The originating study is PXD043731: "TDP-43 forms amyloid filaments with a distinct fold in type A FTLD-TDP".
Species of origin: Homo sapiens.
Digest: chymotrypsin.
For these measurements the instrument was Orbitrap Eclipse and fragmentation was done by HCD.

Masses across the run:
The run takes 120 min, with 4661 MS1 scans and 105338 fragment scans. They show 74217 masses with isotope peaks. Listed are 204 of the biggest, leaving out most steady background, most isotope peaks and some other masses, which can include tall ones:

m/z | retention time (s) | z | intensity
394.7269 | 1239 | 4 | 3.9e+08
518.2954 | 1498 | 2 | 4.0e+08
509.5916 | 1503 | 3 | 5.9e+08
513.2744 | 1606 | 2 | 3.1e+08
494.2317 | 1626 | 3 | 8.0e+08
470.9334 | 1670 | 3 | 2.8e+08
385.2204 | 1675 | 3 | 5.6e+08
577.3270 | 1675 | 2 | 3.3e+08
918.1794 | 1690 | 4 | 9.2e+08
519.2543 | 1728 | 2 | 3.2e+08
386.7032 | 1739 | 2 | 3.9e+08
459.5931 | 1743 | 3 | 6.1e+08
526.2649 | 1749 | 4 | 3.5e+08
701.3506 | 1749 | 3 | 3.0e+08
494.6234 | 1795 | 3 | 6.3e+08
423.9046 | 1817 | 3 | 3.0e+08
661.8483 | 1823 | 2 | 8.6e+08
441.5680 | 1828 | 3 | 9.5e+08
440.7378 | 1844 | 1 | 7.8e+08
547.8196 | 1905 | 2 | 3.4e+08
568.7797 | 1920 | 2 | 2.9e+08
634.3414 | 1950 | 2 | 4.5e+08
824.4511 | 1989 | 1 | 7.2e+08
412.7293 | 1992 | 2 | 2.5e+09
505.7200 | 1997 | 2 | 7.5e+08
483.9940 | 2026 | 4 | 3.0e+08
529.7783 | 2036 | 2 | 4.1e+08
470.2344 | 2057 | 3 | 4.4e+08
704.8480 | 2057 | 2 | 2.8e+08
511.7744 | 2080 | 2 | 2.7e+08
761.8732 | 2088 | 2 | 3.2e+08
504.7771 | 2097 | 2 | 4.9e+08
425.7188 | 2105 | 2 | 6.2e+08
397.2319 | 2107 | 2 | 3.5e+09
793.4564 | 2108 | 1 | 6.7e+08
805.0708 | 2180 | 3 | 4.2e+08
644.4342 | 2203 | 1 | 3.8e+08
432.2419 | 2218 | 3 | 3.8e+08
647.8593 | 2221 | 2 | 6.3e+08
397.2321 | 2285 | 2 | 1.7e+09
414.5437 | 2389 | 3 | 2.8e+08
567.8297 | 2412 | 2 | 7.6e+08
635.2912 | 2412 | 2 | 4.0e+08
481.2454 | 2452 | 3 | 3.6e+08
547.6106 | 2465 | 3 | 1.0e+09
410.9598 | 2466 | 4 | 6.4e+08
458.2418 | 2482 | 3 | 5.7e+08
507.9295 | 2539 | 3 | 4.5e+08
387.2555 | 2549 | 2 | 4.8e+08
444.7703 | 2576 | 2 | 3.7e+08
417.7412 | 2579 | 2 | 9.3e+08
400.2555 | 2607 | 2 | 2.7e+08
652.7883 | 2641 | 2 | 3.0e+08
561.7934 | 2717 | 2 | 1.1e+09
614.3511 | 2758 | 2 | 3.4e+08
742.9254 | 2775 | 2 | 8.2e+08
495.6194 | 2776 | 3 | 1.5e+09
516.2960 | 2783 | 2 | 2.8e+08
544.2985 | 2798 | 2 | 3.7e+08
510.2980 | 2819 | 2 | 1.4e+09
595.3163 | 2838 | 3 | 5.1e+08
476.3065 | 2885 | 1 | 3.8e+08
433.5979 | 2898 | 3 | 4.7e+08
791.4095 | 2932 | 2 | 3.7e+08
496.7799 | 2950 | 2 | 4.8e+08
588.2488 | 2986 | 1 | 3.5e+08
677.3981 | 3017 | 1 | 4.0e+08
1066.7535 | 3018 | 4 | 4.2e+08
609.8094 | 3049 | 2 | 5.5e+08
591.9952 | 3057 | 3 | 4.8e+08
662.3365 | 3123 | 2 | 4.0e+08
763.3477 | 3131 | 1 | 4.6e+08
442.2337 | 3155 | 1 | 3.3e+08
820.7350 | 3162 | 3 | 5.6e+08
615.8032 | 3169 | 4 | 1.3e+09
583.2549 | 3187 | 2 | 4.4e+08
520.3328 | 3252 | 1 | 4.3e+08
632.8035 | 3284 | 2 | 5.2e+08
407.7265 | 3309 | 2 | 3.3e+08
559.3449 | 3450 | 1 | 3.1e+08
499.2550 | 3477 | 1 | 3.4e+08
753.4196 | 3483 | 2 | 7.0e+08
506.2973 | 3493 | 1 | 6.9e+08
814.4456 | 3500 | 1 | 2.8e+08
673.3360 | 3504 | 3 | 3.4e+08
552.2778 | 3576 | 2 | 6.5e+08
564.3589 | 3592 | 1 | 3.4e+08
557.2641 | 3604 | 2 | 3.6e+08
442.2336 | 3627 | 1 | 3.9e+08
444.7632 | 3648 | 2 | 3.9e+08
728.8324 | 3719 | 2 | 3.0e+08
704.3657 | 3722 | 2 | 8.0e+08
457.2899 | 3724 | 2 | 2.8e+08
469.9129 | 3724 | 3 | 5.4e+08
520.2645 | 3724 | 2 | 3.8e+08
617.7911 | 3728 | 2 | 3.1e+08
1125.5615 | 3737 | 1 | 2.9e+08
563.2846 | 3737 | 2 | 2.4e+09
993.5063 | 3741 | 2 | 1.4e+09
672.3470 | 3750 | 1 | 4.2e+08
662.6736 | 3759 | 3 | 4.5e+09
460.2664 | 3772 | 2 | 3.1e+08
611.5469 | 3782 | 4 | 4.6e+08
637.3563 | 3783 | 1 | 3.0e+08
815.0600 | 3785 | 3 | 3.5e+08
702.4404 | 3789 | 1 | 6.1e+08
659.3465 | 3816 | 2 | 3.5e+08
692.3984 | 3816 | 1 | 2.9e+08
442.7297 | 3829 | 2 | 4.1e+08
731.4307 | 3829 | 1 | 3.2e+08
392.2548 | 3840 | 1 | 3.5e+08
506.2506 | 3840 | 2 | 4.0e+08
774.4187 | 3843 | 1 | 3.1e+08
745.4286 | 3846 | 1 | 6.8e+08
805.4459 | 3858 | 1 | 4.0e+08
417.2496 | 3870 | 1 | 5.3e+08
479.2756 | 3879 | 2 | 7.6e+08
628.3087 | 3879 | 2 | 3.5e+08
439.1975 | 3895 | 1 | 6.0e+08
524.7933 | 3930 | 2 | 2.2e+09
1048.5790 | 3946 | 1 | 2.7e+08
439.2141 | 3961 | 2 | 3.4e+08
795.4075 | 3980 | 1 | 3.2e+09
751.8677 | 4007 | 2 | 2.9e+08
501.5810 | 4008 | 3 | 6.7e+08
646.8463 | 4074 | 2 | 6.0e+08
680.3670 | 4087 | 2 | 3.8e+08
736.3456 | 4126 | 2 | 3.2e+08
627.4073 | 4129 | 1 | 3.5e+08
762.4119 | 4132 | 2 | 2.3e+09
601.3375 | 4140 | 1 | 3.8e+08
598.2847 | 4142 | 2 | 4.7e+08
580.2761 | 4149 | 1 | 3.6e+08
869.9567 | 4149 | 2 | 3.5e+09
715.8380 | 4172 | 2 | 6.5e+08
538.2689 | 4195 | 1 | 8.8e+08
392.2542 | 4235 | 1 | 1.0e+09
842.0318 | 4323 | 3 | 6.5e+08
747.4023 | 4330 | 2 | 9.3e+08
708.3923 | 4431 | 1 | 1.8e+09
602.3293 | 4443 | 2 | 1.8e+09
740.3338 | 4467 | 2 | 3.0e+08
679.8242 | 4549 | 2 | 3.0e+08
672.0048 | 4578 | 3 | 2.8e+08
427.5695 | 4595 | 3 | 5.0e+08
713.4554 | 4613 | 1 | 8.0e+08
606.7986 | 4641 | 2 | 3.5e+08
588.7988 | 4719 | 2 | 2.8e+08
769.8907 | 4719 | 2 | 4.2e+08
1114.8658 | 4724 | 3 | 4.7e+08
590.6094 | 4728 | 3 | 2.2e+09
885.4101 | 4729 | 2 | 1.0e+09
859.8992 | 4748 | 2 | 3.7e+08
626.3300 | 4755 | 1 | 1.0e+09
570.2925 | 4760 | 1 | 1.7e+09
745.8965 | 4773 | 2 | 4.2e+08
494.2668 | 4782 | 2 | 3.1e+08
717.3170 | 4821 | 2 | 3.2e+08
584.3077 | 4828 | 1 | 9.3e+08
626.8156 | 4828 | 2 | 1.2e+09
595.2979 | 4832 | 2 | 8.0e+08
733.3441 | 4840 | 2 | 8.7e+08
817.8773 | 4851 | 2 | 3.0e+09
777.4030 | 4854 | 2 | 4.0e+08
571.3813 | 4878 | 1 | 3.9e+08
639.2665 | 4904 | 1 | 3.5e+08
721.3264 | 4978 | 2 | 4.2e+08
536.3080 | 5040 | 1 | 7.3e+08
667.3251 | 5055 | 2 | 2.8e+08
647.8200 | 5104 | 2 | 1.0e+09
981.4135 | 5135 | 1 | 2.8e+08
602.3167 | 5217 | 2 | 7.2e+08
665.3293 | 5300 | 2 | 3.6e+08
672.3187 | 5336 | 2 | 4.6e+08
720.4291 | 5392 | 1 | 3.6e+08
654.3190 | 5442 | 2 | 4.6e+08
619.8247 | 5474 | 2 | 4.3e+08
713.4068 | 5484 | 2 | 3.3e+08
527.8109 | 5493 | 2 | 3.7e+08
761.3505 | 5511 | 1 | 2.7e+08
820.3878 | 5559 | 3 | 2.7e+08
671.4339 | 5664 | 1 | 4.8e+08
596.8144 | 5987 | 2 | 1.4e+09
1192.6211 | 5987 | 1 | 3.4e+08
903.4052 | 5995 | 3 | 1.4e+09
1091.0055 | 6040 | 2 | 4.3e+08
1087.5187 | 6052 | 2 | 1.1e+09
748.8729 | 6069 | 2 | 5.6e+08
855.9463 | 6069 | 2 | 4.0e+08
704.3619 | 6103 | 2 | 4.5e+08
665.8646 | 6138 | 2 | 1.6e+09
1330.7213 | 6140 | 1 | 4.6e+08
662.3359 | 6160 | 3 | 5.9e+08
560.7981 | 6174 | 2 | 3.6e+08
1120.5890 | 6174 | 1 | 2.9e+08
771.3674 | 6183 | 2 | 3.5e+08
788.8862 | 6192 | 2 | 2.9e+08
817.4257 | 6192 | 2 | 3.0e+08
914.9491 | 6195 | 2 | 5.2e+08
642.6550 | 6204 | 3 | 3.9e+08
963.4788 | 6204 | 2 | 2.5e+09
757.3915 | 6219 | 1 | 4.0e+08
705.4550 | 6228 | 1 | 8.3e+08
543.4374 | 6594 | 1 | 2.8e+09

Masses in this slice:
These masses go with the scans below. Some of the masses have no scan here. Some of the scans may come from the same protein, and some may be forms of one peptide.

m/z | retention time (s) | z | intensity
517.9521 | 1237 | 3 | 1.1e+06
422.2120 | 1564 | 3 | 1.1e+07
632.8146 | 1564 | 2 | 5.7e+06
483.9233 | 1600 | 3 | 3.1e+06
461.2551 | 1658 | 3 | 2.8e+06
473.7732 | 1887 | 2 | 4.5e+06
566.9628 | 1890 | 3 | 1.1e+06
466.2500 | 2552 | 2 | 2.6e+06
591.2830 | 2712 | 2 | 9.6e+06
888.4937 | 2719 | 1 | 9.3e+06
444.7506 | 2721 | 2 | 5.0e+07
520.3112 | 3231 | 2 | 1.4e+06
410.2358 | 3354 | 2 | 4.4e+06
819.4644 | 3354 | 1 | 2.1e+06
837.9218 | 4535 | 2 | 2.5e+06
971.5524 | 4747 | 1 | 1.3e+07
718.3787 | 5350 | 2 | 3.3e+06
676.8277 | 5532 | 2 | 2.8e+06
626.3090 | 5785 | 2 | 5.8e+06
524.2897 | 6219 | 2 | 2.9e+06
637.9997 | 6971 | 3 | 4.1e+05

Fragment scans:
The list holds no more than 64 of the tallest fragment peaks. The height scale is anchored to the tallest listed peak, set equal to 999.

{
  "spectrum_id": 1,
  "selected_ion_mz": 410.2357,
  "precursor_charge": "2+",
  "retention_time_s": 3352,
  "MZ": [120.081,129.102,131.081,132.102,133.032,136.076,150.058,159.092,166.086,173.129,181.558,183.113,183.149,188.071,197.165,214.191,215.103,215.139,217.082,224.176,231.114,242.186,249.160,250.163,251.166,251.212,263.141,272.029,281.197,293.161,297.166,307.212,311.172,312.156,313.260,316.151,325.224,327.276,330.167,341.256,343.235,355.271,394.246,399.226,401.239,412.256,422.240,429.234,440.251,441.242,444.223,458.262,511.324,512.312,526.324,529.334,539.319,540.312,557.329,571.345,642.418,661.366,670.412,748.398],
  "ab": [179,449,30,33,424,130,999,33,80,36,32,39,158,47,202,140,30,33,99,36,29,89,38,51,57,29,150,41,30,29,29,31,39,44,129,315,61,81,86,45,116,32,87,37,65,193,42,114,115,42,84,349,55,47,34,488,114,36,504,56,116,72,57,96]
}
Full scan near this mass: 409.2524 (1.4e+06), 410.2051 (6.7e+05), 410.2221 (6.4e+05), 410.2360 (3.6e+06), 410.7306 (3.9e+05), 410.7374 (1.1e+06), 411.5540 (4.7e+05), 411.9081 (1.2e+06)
Rank 1: KITDVIM, almost certain, 99%
Source protein: Myosin-11 (MYH11, P35749)
Peak labels: 150.058 y1; 214.191 a2; 224.176 b2-18; 242.186 b2; 263.141 y2; 312.156 int(ITD-18); 316.151 int(TDV); 325.224 b3-18; 330.167 int(ITD); 343.235 b3; 429.234 int(ITDV); 440.251 b4-18; 458.262 b4; 529.334 a5; 539.319 b5-18; 557.329 b5; 642.418 a6; 670.412 b6

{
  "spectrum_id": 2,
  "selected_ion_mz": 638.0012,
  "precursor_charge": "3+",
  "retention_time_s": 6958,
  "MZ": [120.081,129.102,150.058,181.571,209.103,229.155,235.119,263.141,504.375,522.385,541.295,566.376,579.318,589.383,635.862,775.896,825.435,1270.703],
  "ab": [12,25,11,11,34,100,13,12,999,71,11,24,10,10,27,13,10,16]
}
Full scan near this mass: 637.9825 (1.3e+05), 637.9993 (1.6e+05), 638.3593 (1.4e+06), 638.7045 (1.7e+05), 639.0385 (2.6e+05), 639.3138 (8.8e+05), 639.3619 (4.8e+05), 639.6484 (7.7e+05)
Rank 1: AHLEEERDLKITDVIM, highly likely, 90%
Source protein: Myosin-11 (MYH11, P35749)
Peak labels: 150.058 y1; 209.103 b2; 263.141 y2; 775.896 b13^2+; 825.435 b14^2+

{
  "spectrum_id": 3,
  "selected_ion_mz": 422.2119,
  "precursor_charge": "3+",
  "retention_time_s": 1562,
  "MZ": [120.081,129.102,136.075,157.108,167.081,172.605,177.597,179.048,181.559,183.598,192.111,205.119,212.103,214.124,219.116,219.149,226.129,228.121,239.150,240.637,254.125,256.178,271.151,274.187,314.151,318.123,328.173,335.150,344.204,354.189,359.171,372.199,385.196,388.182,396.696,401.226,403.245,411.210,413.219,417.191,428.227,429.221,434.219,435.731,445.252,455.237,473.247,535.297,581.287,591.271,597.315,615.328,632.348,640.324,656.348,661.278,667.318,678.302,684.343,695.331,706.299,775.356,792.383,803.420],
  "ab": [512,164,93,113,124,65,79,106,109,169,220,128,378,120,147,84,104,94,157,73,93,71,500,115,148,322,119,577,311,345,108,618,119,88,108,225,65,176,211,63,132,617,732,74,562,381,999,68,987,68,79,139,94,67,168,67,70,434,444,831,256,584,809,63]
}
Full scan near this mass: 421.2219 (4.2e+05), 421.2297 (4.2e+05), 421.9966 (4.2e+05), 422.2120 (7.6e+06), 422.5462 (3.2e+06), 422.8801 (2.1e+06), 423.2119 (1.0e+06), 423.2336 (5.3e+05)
Rank 1: RNTTPNFVRC(+57.02), almost certain, 99%
Source protein: Myosin-11 (MYH11, P35749)
Peak labels: 120.081 immonium F; 177.597 b3-18^2+; 179.048 y1; 212.103 int(PN); 228.121 b4-18^2+; 254.125 b2-17; 256.178 int(VR); 271.151 b2; 318.123 y2-17; 335.150 y2; 344.204 a3; 354.189 b3-18; 359.171 int(PNF); 372.199 b3; 388.182 y6-17^2+; 396.696 y6^2+; 403.245 int(FVR); 417.191 y3-17; 434.219 y3; 445.252 a4; 455.237 b4-18; 473.247 b4; 581.287 y4; 656.348 a6; 667.318 b6-17; 678.302 y5-17; 684.343 b6; 695.331 y5; 775.356 y6-17; 792.383 y6

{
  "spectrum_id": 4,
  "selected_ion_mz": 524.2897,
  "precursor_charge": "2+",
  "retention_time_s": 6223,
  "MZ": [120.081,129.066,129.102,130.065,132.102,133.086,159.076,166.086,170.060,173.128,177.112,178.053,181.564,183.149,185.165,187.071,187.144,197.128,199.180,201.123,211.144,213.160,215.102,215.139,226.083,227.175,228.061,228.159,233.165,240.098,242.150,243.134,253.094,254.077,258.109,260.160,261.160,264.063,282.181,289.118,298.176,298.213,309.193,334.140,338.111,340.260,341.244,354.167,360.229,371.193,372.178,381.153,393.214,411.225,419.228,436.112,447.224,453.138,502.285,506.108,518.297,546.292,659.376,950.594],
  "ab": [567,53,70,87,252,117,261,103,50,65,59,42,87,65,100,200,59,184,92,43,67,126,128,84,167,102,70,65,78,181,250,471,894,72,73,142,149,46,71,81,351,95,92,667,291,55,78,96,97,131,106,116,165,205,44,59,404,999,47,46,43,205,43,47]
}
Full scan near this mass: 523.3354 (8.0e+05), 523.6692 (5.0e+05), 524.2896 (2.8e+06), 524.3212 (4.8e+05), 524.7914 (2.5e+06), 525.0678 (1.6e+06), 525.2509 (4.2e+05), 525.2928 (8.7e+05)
Rank 1: DAFLVLEQL, almost certain, 99%
Source protein: Myosin-11 (MYH11, P35749)
Peak labels: 120.081 immonium F; 132.102 y1; 159.076 a2; 187.071 b2; 242.150 y2-18; 243.134 y2-17; 260.160 y2; 334.140 b3; 360.229 int(FLV); 371.193 y3-18; 372.178 y3-17; 419.228 a4; 447.224 b4; 502.285 y4; 518.297 a5; 546.292 b5; 659.376 b6

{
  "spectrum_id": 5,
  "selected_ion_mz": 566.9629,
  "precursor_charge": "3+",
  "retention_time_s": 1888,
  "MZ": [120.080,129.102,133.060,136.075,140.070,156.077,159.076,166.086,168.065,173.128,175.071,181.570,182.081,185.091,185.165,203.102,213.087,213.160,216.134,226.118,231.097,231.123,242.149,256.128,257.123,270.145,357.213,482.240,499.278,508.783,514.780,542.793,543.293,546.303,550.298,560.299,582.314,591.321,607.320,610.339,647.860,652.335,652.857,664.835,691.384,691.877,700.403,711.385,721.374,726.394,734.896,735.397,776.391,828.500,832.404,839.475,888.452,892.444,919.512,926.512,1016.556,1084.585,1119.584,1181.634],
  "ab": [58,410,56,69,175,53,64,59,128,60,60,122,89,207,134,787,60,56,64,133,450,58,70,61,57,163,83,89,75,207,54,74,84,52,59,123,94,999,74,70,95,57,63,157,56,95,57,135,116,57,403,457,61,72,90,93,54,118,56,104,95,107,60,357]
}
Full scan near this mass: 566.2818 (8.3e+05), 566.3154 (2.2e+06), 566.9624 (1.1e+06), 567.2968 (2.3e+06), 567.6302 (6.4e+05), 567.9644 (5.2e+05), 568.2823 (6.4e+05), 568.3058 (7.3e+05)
Rank 1: TESSLPSASKTKKGMF, almost certain, 99%
Source protein: Myosin-11 (MYH11, P35749)
Peak labels: 120.080 immonium F; 159.076 int(SA); 166.086 y1; 175.071 int(SS); 185.091 int(PS); 203.102 a2; 213.087 b2-18; 216.134 int(SK); 231.097 b2; 256.128 int(PSA); 482.240 y4; 499.278 y9^2+; 542.793 y10^2+; 543.293 y10^2+ iso1; 582.314 y11-18^2+; 591.321 y11^2+; 610.339 y5; 647.860 y12^2+; 691.384 y13^2+; 711.385 y6; 734.896 y14^2+; 735.397 y14^2+ iso1; 839.475 y7; 926.512 y8; 1084.585 y10; 1181.634 y11

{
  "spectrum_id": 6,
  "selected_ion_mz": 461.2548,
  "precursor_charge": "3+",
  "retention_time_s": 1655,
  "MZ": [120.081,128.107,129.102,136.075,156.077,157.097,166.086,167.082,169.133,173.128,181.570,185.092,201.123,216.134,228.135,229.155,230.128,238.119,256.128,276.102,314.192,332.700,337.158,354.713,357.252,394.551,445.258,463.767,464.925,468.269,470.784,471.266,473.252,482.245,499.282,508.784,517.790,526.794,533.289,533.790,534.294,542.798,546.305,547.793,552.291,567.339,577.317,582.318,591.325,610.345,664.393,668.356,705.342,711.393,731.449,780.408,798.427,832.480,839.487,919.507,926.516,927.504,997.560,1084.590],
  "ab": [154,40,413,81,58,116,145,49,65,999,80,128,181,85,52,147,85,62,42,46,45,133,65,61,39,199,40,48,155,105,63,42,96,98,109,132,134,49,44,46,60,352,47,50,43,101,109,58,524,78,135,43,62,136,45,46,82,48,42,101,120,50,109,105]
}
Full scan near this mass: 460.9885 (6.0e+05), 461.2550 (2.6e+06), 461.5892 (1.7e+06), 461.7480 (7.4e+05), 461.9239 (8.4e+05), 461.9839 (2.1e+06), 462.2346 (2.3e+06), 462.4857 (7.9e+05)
Relative to scan 5, this peptide measures about 317.12 Da lighter. Shared peaks include scan 5's y5, y6, y7, y8, y9^2+, y10, y10^2+ and y11^2+.
Rank 1: SLPSASKTKKGMF, almost certain, 99%
Source protein: Myosin-11 (MYH11, P35749)
Peak labels: 120.081 immonium F; 157.097 int(PS-28); 166.086 y1; 167.082 int(PS-18); 173.128 a2; 185.092 int(PS); 201.123 b2; 216.134 int(SK); 394.551 y11^3+; 463.767 y8^2+; 482.245 y4; 499.282 y9^2+; 533.790 y10-18^2+; 534.294 y10-17^2+; 542.798 y10^2+; 582.318 y11-18^2+; 591.325 y11^2+; 610.345 y5; 711.393 y6; 839.487 y7; 926.516 y8; 997.560 y9; 1084.590 y10

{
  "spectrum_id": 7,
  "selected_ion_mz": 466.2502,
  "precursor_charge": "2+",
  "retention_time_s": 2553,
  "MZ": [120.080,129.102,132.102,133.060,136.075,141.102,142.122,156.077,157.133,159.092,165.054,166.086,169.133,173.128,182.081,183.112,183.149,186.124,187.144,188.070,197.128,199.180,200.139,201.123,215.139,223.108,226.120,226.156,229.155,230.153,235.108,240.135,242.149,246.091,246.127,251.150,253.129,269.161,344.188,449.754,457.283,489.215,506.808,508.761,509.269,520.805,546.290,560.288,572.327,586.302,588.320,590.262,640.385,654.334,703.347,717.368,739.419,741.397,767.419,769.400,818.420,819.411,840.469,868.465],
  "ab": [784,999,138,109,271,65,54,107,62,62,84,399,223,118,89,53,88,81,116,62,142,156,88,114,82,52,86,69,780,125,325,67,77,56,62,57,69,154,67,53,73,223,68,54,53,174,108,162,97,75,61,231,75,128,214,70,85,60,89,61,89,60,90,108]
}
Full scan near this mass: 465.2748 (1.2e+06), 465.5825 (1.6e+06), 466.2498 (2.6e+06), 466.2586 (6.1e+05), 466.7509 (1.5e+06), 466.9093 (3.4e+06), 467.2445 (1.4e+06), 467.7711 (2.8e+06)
Rank 1: LTKNMDPL, highly likely, 95%
Source protein: Myosin-11 (MYH11, P35749)
Peak labels: 132.102 y1; 187.144 a2; 197.128 b2-18; 215.139 b2; 229.155 y2; 344.188 y3; 457.283 b4; 489.215 int(KNMD); 588.320 b5; 703.347 b6; 717.368 y6; 818.420 y7

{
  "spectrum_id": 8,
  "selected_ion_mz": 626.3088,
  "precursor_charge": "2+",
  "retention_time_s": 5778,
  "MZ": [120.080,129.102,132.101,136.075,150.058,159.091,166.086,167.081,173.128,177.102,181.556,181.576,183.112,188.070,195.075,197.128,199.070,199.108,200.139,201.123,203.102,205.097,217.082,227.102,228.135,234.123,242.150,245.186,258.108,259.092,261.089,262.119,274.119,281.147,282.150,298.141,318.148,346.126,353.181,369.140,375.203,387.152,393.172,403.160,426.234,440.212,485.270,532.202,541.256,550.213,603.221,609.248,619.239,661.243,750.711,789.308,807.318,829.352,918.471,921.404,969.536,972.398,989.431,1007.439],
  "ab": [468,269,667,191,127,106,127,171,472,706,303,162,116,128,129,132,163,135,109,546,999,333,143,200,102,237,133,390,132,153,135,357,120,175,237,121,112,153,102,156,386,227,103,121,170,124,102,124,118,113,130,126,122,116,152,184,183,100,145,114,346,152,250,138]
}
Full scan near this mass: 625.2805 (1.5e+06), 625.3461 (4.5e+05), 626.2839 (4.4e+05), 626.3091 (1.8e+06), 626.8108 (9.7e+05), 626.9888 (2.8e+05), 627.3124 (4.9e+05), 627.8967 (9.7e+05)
Rank 1: GFSEEEQLSIL, almost certain, 99%
Source protein: Myosin-11 (MYH11, P35749)
Peak labels: 120.080 immonium F; 132.101 y1; 177.102 a2; 205.097 b2; 245.186 y2; 274.119 b3-18; 346.126 int(SEE); 369.140 int(EEQ-18); 387.152 int(EEQ); 403.160 b4-18; 532.202 b5-18; 550.213 b5; 661.243 b6-18; 789.308 b7-18; 807.318 b7; 989.431 b9-18; 1007.439 b9

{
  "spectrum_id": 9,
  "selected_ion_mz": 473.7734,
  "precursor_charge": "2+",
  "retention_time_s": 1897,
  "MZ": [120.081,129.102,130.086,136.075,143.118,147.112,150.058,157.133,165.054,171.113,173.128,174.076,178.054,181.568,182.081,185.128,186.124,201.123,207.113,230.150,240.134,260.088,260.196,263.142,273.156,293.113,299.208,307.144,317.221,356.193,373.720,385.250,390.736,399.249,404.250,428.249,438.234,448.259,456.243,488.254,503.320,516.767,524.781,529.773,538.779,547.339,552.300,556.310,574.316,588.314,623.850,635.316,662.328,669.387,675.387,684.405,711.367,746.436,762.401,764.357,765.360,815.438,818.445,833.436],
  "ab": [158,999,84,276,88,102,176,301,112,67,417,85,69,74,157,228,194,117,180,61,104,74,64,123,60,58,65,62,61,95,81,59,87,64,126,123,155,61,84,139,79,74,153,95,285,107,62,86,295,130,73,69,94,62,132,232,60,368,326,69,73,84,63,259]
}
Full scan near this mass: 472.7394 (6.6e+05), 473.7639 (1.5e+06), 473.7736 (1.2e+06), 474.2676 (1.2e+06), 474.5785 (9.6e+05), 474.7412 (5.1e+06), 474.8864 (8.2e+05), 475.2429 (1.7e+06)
Rank 1: KEQLGKLM, highly likely, 90%
Source protein: Myosin-11 (MYH11, P35749)
Peak labels: 150.058 y1; 230.150 a2; 240.134 b2-18; 263.142 y2; 390.736 b7-17^2+; 399.249 b7^2+; 448.259 y4; 556.310 b5; 684.405 b6; 818.445 y7

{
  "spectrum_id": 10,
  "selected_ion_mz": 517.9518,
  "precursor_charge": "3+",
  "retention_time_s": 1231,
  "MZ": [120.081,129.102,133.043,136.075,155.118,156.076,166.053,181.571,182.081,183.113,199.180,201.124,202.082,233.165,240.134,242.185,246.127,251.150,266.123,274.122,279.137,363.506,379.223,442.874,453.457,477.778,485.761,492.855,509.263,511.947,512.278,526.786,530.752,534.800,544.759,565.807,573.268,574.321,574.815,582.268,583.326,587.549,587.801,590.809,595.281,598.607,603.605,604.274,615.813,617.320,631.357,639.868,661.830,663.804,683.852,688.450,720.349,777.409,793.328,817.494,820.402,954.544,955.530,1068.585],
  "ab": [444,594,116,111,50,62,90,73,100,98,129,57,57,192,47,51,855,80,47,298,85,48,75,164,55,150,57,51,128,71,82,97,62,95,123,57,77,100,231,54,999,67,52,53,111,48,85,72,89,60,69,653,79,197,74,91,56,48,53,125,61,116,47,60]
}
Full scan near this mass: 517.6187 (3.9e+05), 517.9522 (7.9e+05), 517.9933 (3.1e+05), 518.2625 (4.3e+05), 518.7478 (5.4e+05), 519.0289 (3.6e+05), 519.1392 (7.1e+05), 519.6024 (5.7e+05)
Rank 1: C(+57.02)IIPNHEKRSGKL, almost certain, 99%
Source protein: Myosin-11 (MYH11, P35749)
Peak labels: 133.043 a1; 242.185 y2-18; 246.127 a2; 274.122 b2; 477.778 y8^2+; 511.947 p-18^3+; 512.278 p-17^3+; 534.800 y9^2+; 574.321 y10-18^2+; 574.815 y10-17^2+; 583.326 y10^2+; 631.357 y11-17^2+; 639.868 y11^2+; 688.450 y6; 817.494 y7; 954.544 y8; 1068.585 y9

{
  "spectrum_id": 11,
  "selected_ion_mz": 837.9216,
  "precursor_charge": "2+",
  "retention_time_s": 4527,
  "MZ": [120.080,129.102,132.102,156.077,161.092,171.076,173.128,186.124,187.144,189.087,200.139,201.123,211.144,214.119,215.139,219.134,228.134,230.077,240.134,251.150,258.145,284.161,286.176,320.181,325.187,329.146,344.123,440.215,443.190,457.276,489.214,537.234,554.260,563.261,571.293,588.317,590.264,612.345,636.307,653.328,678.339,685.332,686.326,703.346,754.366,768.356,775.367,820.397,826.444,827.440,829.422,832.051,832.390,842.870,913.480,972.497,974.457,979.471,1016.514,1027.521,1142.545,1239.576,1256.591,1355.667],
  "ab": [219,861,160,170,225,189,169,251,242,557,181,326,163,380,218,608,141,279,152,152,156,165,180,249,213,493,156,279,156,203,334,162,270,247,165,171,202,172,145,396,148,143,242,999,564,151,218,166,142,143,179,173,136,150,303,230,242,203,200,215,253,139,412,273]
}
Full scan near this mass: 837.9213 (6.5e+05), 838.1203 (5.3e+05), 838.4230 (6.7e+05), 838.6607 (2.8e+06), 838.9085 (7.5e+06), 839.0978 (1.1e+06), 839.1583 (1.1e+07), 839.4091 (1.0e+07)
Against scan 7, this peptide measures about 743.34 Da heavier. Recurring here: that scan's b2, b4, b5, b6 and y1. Shifted by that mass: scan 7's y2 to 972.497 (y9 here).
Rank 1: LTKNMDPLNDNVTSL, almost certain, 99%
Source protein: Myosin-11 (MYH11, P35749)
Peak labels: 132.102 y1; 187.144 a2; 201.123 y2-18; 215.139 b2; 219.134 y2; 320.181 y3; 325.187 int(PLN); 329.146 int(DNV); 344.123 int(NDN); 440.215 int(DPLN); 443.190 int(NDNV); 457.276 b4; 489.214 int(KNMD); 554.260 int(PLNDN); 563.261 b10-17^2+; 571.293 b5-17; 588.317 b5; 653.328 int(PLNDNV); 678.339 b12^2+; 685.332 b6-18; 703.346 b6; 913.480 b8; 972.497 y9; 1027.521 b9; 1142.545 b10; 1239.576 b11-17; 1256.591 b11; 1355.667 b12

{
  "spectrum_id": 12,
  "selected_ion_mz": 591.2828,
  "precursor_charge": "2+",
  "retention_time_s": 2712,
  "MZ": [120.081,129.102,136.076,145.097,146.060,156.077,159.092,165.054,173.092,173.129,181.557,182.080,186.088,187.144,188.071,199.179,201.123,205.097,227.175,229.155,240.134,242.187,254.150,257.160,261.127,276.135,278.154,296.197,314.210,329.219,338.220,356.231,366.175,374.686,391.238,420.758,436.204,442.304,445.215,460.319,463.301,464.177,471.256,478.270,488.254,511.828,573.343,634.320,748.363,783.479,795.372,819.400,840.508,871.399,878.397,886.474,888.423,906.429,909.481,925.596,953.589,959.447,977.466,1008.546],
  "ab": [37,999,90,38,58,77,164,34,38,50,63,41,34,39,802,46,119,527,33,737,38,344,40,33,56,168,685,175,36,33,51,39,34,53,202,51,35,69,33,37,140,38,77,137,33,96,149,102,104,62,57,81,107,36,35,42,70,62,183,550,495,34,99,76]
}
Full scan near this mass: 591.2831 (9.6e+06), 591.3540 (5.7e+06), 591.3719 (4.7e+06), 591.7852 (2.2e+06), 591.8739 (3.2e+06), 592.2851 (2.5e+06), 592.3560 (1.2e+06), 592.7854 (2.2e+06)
Rank 1: AGKVDYNASAW, almost certain, 99%
Source protein: Myosin-11 (MYH11, P35749)
Peak labels: 136.076 immonium Y; 159.092 immonium W; 205.097 y1; 240.134 b3-17; 257.160 b3; 276.135 y2; 338.220 b4-18; 356.231 b4; 366.175 b7-17^2+; 374.686 b7^2+; 464.177 int(DYNA); 471.256 b5; 634.320 b6; 748.363 b7; 819.400 b8; 888.423 b9-18; 906.429 b9; 977.466 b10

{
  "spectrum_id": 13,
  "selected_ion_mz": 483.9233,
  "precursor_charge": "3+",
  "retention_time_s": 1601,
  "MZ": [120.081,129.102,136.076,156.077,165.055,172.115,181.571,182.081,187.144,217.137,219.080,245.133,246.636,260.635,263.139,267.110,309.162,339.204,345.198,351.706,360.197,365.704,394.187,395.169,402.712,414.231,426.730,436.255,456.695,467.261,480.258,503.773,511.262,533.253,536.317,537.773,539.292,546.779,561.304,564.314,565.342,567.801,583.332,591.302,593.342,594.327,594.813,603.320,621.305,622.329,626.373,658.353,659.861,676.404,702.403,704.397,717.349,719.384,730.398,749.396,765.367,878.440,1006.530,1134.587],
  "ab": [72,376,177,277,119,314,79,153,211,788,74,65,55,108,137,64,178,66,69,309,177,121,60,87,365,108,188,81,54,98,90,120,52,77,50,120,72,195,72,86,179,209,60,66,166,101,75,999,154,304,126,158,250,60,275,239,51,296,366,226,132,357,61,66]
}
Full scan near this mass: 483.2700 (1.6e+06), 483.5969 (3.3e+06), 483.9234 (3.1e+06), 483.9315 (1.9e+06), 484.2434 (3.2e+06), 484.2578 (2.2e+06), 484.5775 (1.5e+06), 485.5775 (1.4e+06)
Rank 1: MIAGAKEKMRSDL, almost certain, 99%
Source protein: Myosin-11 (MYH11, P35749)
Peak labels: 217.137 a2; 245.133 b2; 503.773 y8^2+; 539.292 y9^2+; 567.801 y10^2+; 594.813 y11-17^2+; 603.320 y11^2+; 621.305 y5; 659.861 y12^2+; 749.396 y6; 878.440 y7; 1006.530 y8; 1134.587 y10

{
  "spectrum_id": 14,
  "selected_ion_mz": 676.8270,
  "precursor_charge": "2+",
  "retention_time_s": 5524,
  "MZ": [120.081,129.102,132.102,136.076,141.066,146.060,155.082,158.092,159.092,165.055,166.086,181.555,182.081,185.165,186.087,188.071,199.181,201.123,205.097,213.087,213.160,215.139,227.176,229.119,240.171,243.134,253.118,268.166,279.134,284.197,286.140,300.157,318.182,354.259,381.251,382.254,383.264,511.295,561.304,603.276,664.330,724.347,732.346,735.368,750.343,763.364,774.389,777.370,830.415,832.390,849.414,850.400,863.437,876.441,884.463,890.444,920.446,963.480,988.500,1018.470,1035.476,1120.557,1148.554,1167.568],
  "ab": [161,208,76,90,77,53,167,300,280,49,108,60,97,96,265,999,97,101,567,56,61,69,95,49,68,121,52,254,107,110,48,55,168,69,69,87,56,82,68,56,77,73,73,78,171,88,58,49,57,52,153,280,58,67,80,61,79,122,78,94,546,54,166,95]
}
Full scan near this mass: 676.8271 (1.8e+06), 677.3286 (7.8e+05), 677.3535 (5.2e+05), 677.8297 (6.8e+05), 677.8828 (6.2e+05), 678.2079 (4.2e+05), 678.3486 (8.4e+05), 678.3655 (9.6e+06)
Rank 1: NASSDKFVADLW, almost certain, 99%
Source protein: Myosin-11 (MYH11, P35749)
Peak labels: 120.081 immonium F; 158.092 a2; 159.092 immonium W; 186.087 b2; 205.097 y1; 286.140 int(VAD); 300.157 int(ADL); 318.182 y2; 603.276 b6; 750.343 b7; 832.390 b8-17; 849.414 b8; 920.446 b9; 1035.476 b10; 1148.554 b11; 1167.568 y10

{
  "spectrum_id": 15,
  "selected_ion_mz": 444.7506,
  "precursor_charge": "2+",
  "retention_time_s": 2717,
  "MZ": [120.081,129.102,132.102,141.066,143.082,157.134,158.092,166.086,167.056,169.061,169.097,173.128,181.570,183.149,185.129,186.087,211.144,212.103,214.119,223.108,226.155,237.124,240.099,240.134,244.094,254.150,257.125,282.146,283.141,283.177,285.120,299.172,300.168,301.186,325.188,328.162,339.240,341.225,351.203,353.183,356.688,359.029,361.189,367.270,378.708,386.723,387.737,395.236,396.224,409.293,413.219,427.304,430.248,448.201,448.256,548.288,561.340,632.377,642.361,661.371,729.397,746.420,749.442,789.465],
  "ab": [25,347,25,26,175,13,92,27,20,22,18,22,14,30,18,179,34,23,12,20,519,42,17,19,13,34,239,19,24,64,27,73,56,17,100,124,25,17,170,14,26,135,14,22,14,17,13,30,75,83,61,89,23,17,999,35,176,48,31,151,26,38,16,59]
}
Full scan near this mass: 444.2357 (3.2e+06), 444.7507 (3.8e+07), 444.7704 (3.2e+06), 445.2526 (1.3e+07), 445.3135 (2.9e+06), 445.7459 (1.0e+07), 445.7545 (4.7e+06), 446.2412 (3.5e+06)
Rank 1: AANAIPKGF, almost certain, 99%
Source protein: Myosin-11 (MYH11, P35749)
Peak labels: 120.081 immonium F; 143.082 b2; 157.134 int(AI-28); 158.092 int(AN-28); 166.086 y1; 183.149 int(IP-28); 185.129 int(AI); 186.087 int(AN); 211.144 int(IP); 223.108 y2; 226.155 int(PK); 240.099 b3-17; 257.125 b3; 283.177 int(PKG); 299.172 int(NAI); 300.168 a4; 325.188 b7-17^2+; 328.162 b4; 339.240 int(IPK); 351.203 y3; 396.224 int(NAIP); 430.248 y4-18; 448.256 y4; 561.340 y5; 632.377 y6; 729.397 y7-17; 746.420 y7

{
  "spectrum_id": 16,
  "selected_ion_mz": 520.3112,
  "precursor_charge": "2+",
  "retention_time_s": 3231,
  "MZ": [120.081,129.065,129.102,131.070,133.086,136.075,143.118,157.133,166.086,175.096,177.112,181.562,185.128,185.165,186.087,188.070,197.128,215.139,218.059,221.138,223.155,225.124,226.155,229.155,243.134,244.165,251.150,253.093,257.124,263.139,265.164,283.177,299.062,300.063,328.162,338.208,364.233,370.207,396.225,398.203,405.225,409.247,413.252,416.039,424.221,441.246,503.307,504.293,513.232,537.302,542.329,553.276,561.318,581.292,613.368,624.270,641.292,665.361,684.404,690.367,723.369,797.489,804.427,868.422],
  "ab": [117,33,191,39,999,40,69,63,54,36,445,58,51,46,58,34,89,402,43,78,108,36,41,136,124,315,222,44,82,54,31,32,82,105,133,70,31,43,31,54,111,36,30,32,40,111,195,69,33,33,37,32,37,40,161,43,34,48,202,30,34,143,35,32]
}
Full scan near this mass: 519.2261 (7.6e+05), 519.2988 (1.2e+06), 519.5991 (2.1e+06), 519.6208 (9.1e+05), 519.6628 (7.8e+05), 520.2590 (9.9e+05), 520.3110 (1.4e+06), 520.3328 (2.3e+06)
Rank 1: EILAANAIPK, almost certain, 99%
Source protein: Myosin-11 (MYH11, P35749)
Peak labels: 129.102 y1-18; 215.139 a2; 225.124 b2-18; 226.155 y2-18; 243.134 b2; 244.165 y2; 257.124 int(AAN); 328.162 int(AANA); 338.208 b3-18; 370.207 int(LAAN); 396.225 int(NAIP); 409.247 b4-18; 542.329 y5; 613.368 y6; 665.361 b7-18; 684.404 y7; 797.489 y8

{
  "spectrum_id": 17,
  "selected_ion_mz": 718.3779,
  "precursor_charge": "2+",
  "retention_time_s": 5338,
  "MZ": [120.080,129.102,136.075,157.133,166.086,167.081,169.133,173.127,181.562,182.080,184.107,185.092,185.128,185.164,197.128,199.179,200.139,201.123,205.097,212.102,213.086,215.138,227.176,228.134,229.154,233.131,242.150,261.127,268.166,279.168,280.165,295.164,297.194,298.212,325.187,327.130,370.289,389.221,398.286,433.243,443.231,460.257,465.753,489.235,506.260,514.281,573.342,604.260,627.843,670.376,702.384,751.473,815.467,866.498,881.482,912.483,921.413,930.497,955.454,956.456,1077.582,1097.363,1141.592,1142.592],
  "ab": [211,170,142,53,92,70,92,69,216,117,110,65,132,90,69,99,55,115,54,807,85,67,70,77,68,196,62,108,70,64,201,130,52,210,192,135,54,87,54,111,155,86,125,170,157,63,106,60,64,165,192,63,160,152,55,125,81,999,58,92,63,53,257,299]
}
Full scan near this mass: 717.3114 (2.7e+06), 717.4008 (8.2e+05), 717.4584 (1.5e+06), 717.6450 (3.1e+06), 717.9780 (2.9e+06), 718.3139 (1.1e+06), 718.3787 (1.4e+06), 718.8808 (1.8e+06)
Rank 1: M(+15.99)IKALELDPNLY, almost certain, 99%
Source protein: Myosin-11 (MYH11, P35749)
Peak labels: 136.075 immonium Y; 157.133 int(AL-28); 182.080 y1; 184.107 int(PN-28); 185.092 int(DP-28); 185.128 int(AL); 197.128 b2-64; 200.139 int(KA); 212.102 int(PN); 213.086 int(DP); 228.134 int(NL); 233.131 a2; 261.127 b2; 295.164 y2; 325.187 int(PNL); 327.130 int(DPN); 389.221 b3; 443.231 b4-17; 460.257 b4; 465.753 b8^2+; 489.235 y4-17; 506.260 y4; 514.281 b9^2+; 573.342 b5; 604.260 y5-17; 627.843 b11^2+; 702.384 b6; 751.473 b7-64; 815.467 b7; 866.498 b8-64; 912.483 b8-18; 930.497 b8; 1141.592 b10; 1142.592 b10 iso1

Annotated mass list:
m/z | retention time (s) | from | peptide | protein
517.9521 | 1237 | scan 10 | C(+57.02)IIPNHEKRSGKL | MYH11
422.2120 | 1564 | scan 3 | RNTTPNFVRC(+57.02) | MYH11
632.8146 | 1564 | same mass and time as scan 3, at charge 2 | RNTTPNFVRC(+57.02) | MYH11
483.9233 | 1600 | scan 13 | MIAGAKEKMRSDL | MYH11
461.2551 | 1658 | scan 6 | SLPSASKTKKGMF | MYH11
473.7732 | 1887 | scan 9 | KEQLGKLM | MYH11
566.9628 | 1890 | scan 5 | TESSLPSASKTKKGMF | MYH11
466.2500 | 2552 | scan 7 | LTKNMDPL | MYH11
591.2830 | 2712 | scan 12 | AGKVDYNASAW | MYH11
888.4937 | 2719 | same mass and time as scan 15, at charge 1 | AANAIPKGF | MYH11
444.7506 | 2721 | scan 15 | AANAIPKGF | MYH11
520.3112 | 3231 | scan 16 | EILAANAIPK | MYH11
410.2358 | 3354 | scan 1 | KITDVIM | MYH11
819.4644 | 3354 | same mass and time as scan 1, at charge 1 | KITDVIM | MYH11
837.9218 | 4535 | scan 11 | LTKNMDPLNDNVTSL | MYH11
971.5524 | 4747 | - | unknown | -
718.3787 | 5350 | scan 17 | M(+15.99)IKALELDPNLY | MYH11
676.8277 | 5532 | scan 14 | NASSDKFVADLW | MYH11
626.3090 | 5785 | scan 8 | GFSEEEQLSIL | MYH11
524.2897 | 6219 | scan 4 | DAFLVLEQL | MYH11
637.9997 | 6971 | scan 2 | AHLEEERDLKITDVIM | MYH11

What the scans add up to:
- Scans 1, 2, 3, 4, 5, 6, 7, 8, 9, 10, 11, 12, 13, 14, 15, 16 and 17: 17 peptides of Myosin-11 (MYH11, P35749). These scans cover residues 287-299, 337-347, 581-606, 608-619, 635-650, 658-665, 669-699, 729-740, 750-761 and 776-791 of its 1972 residues.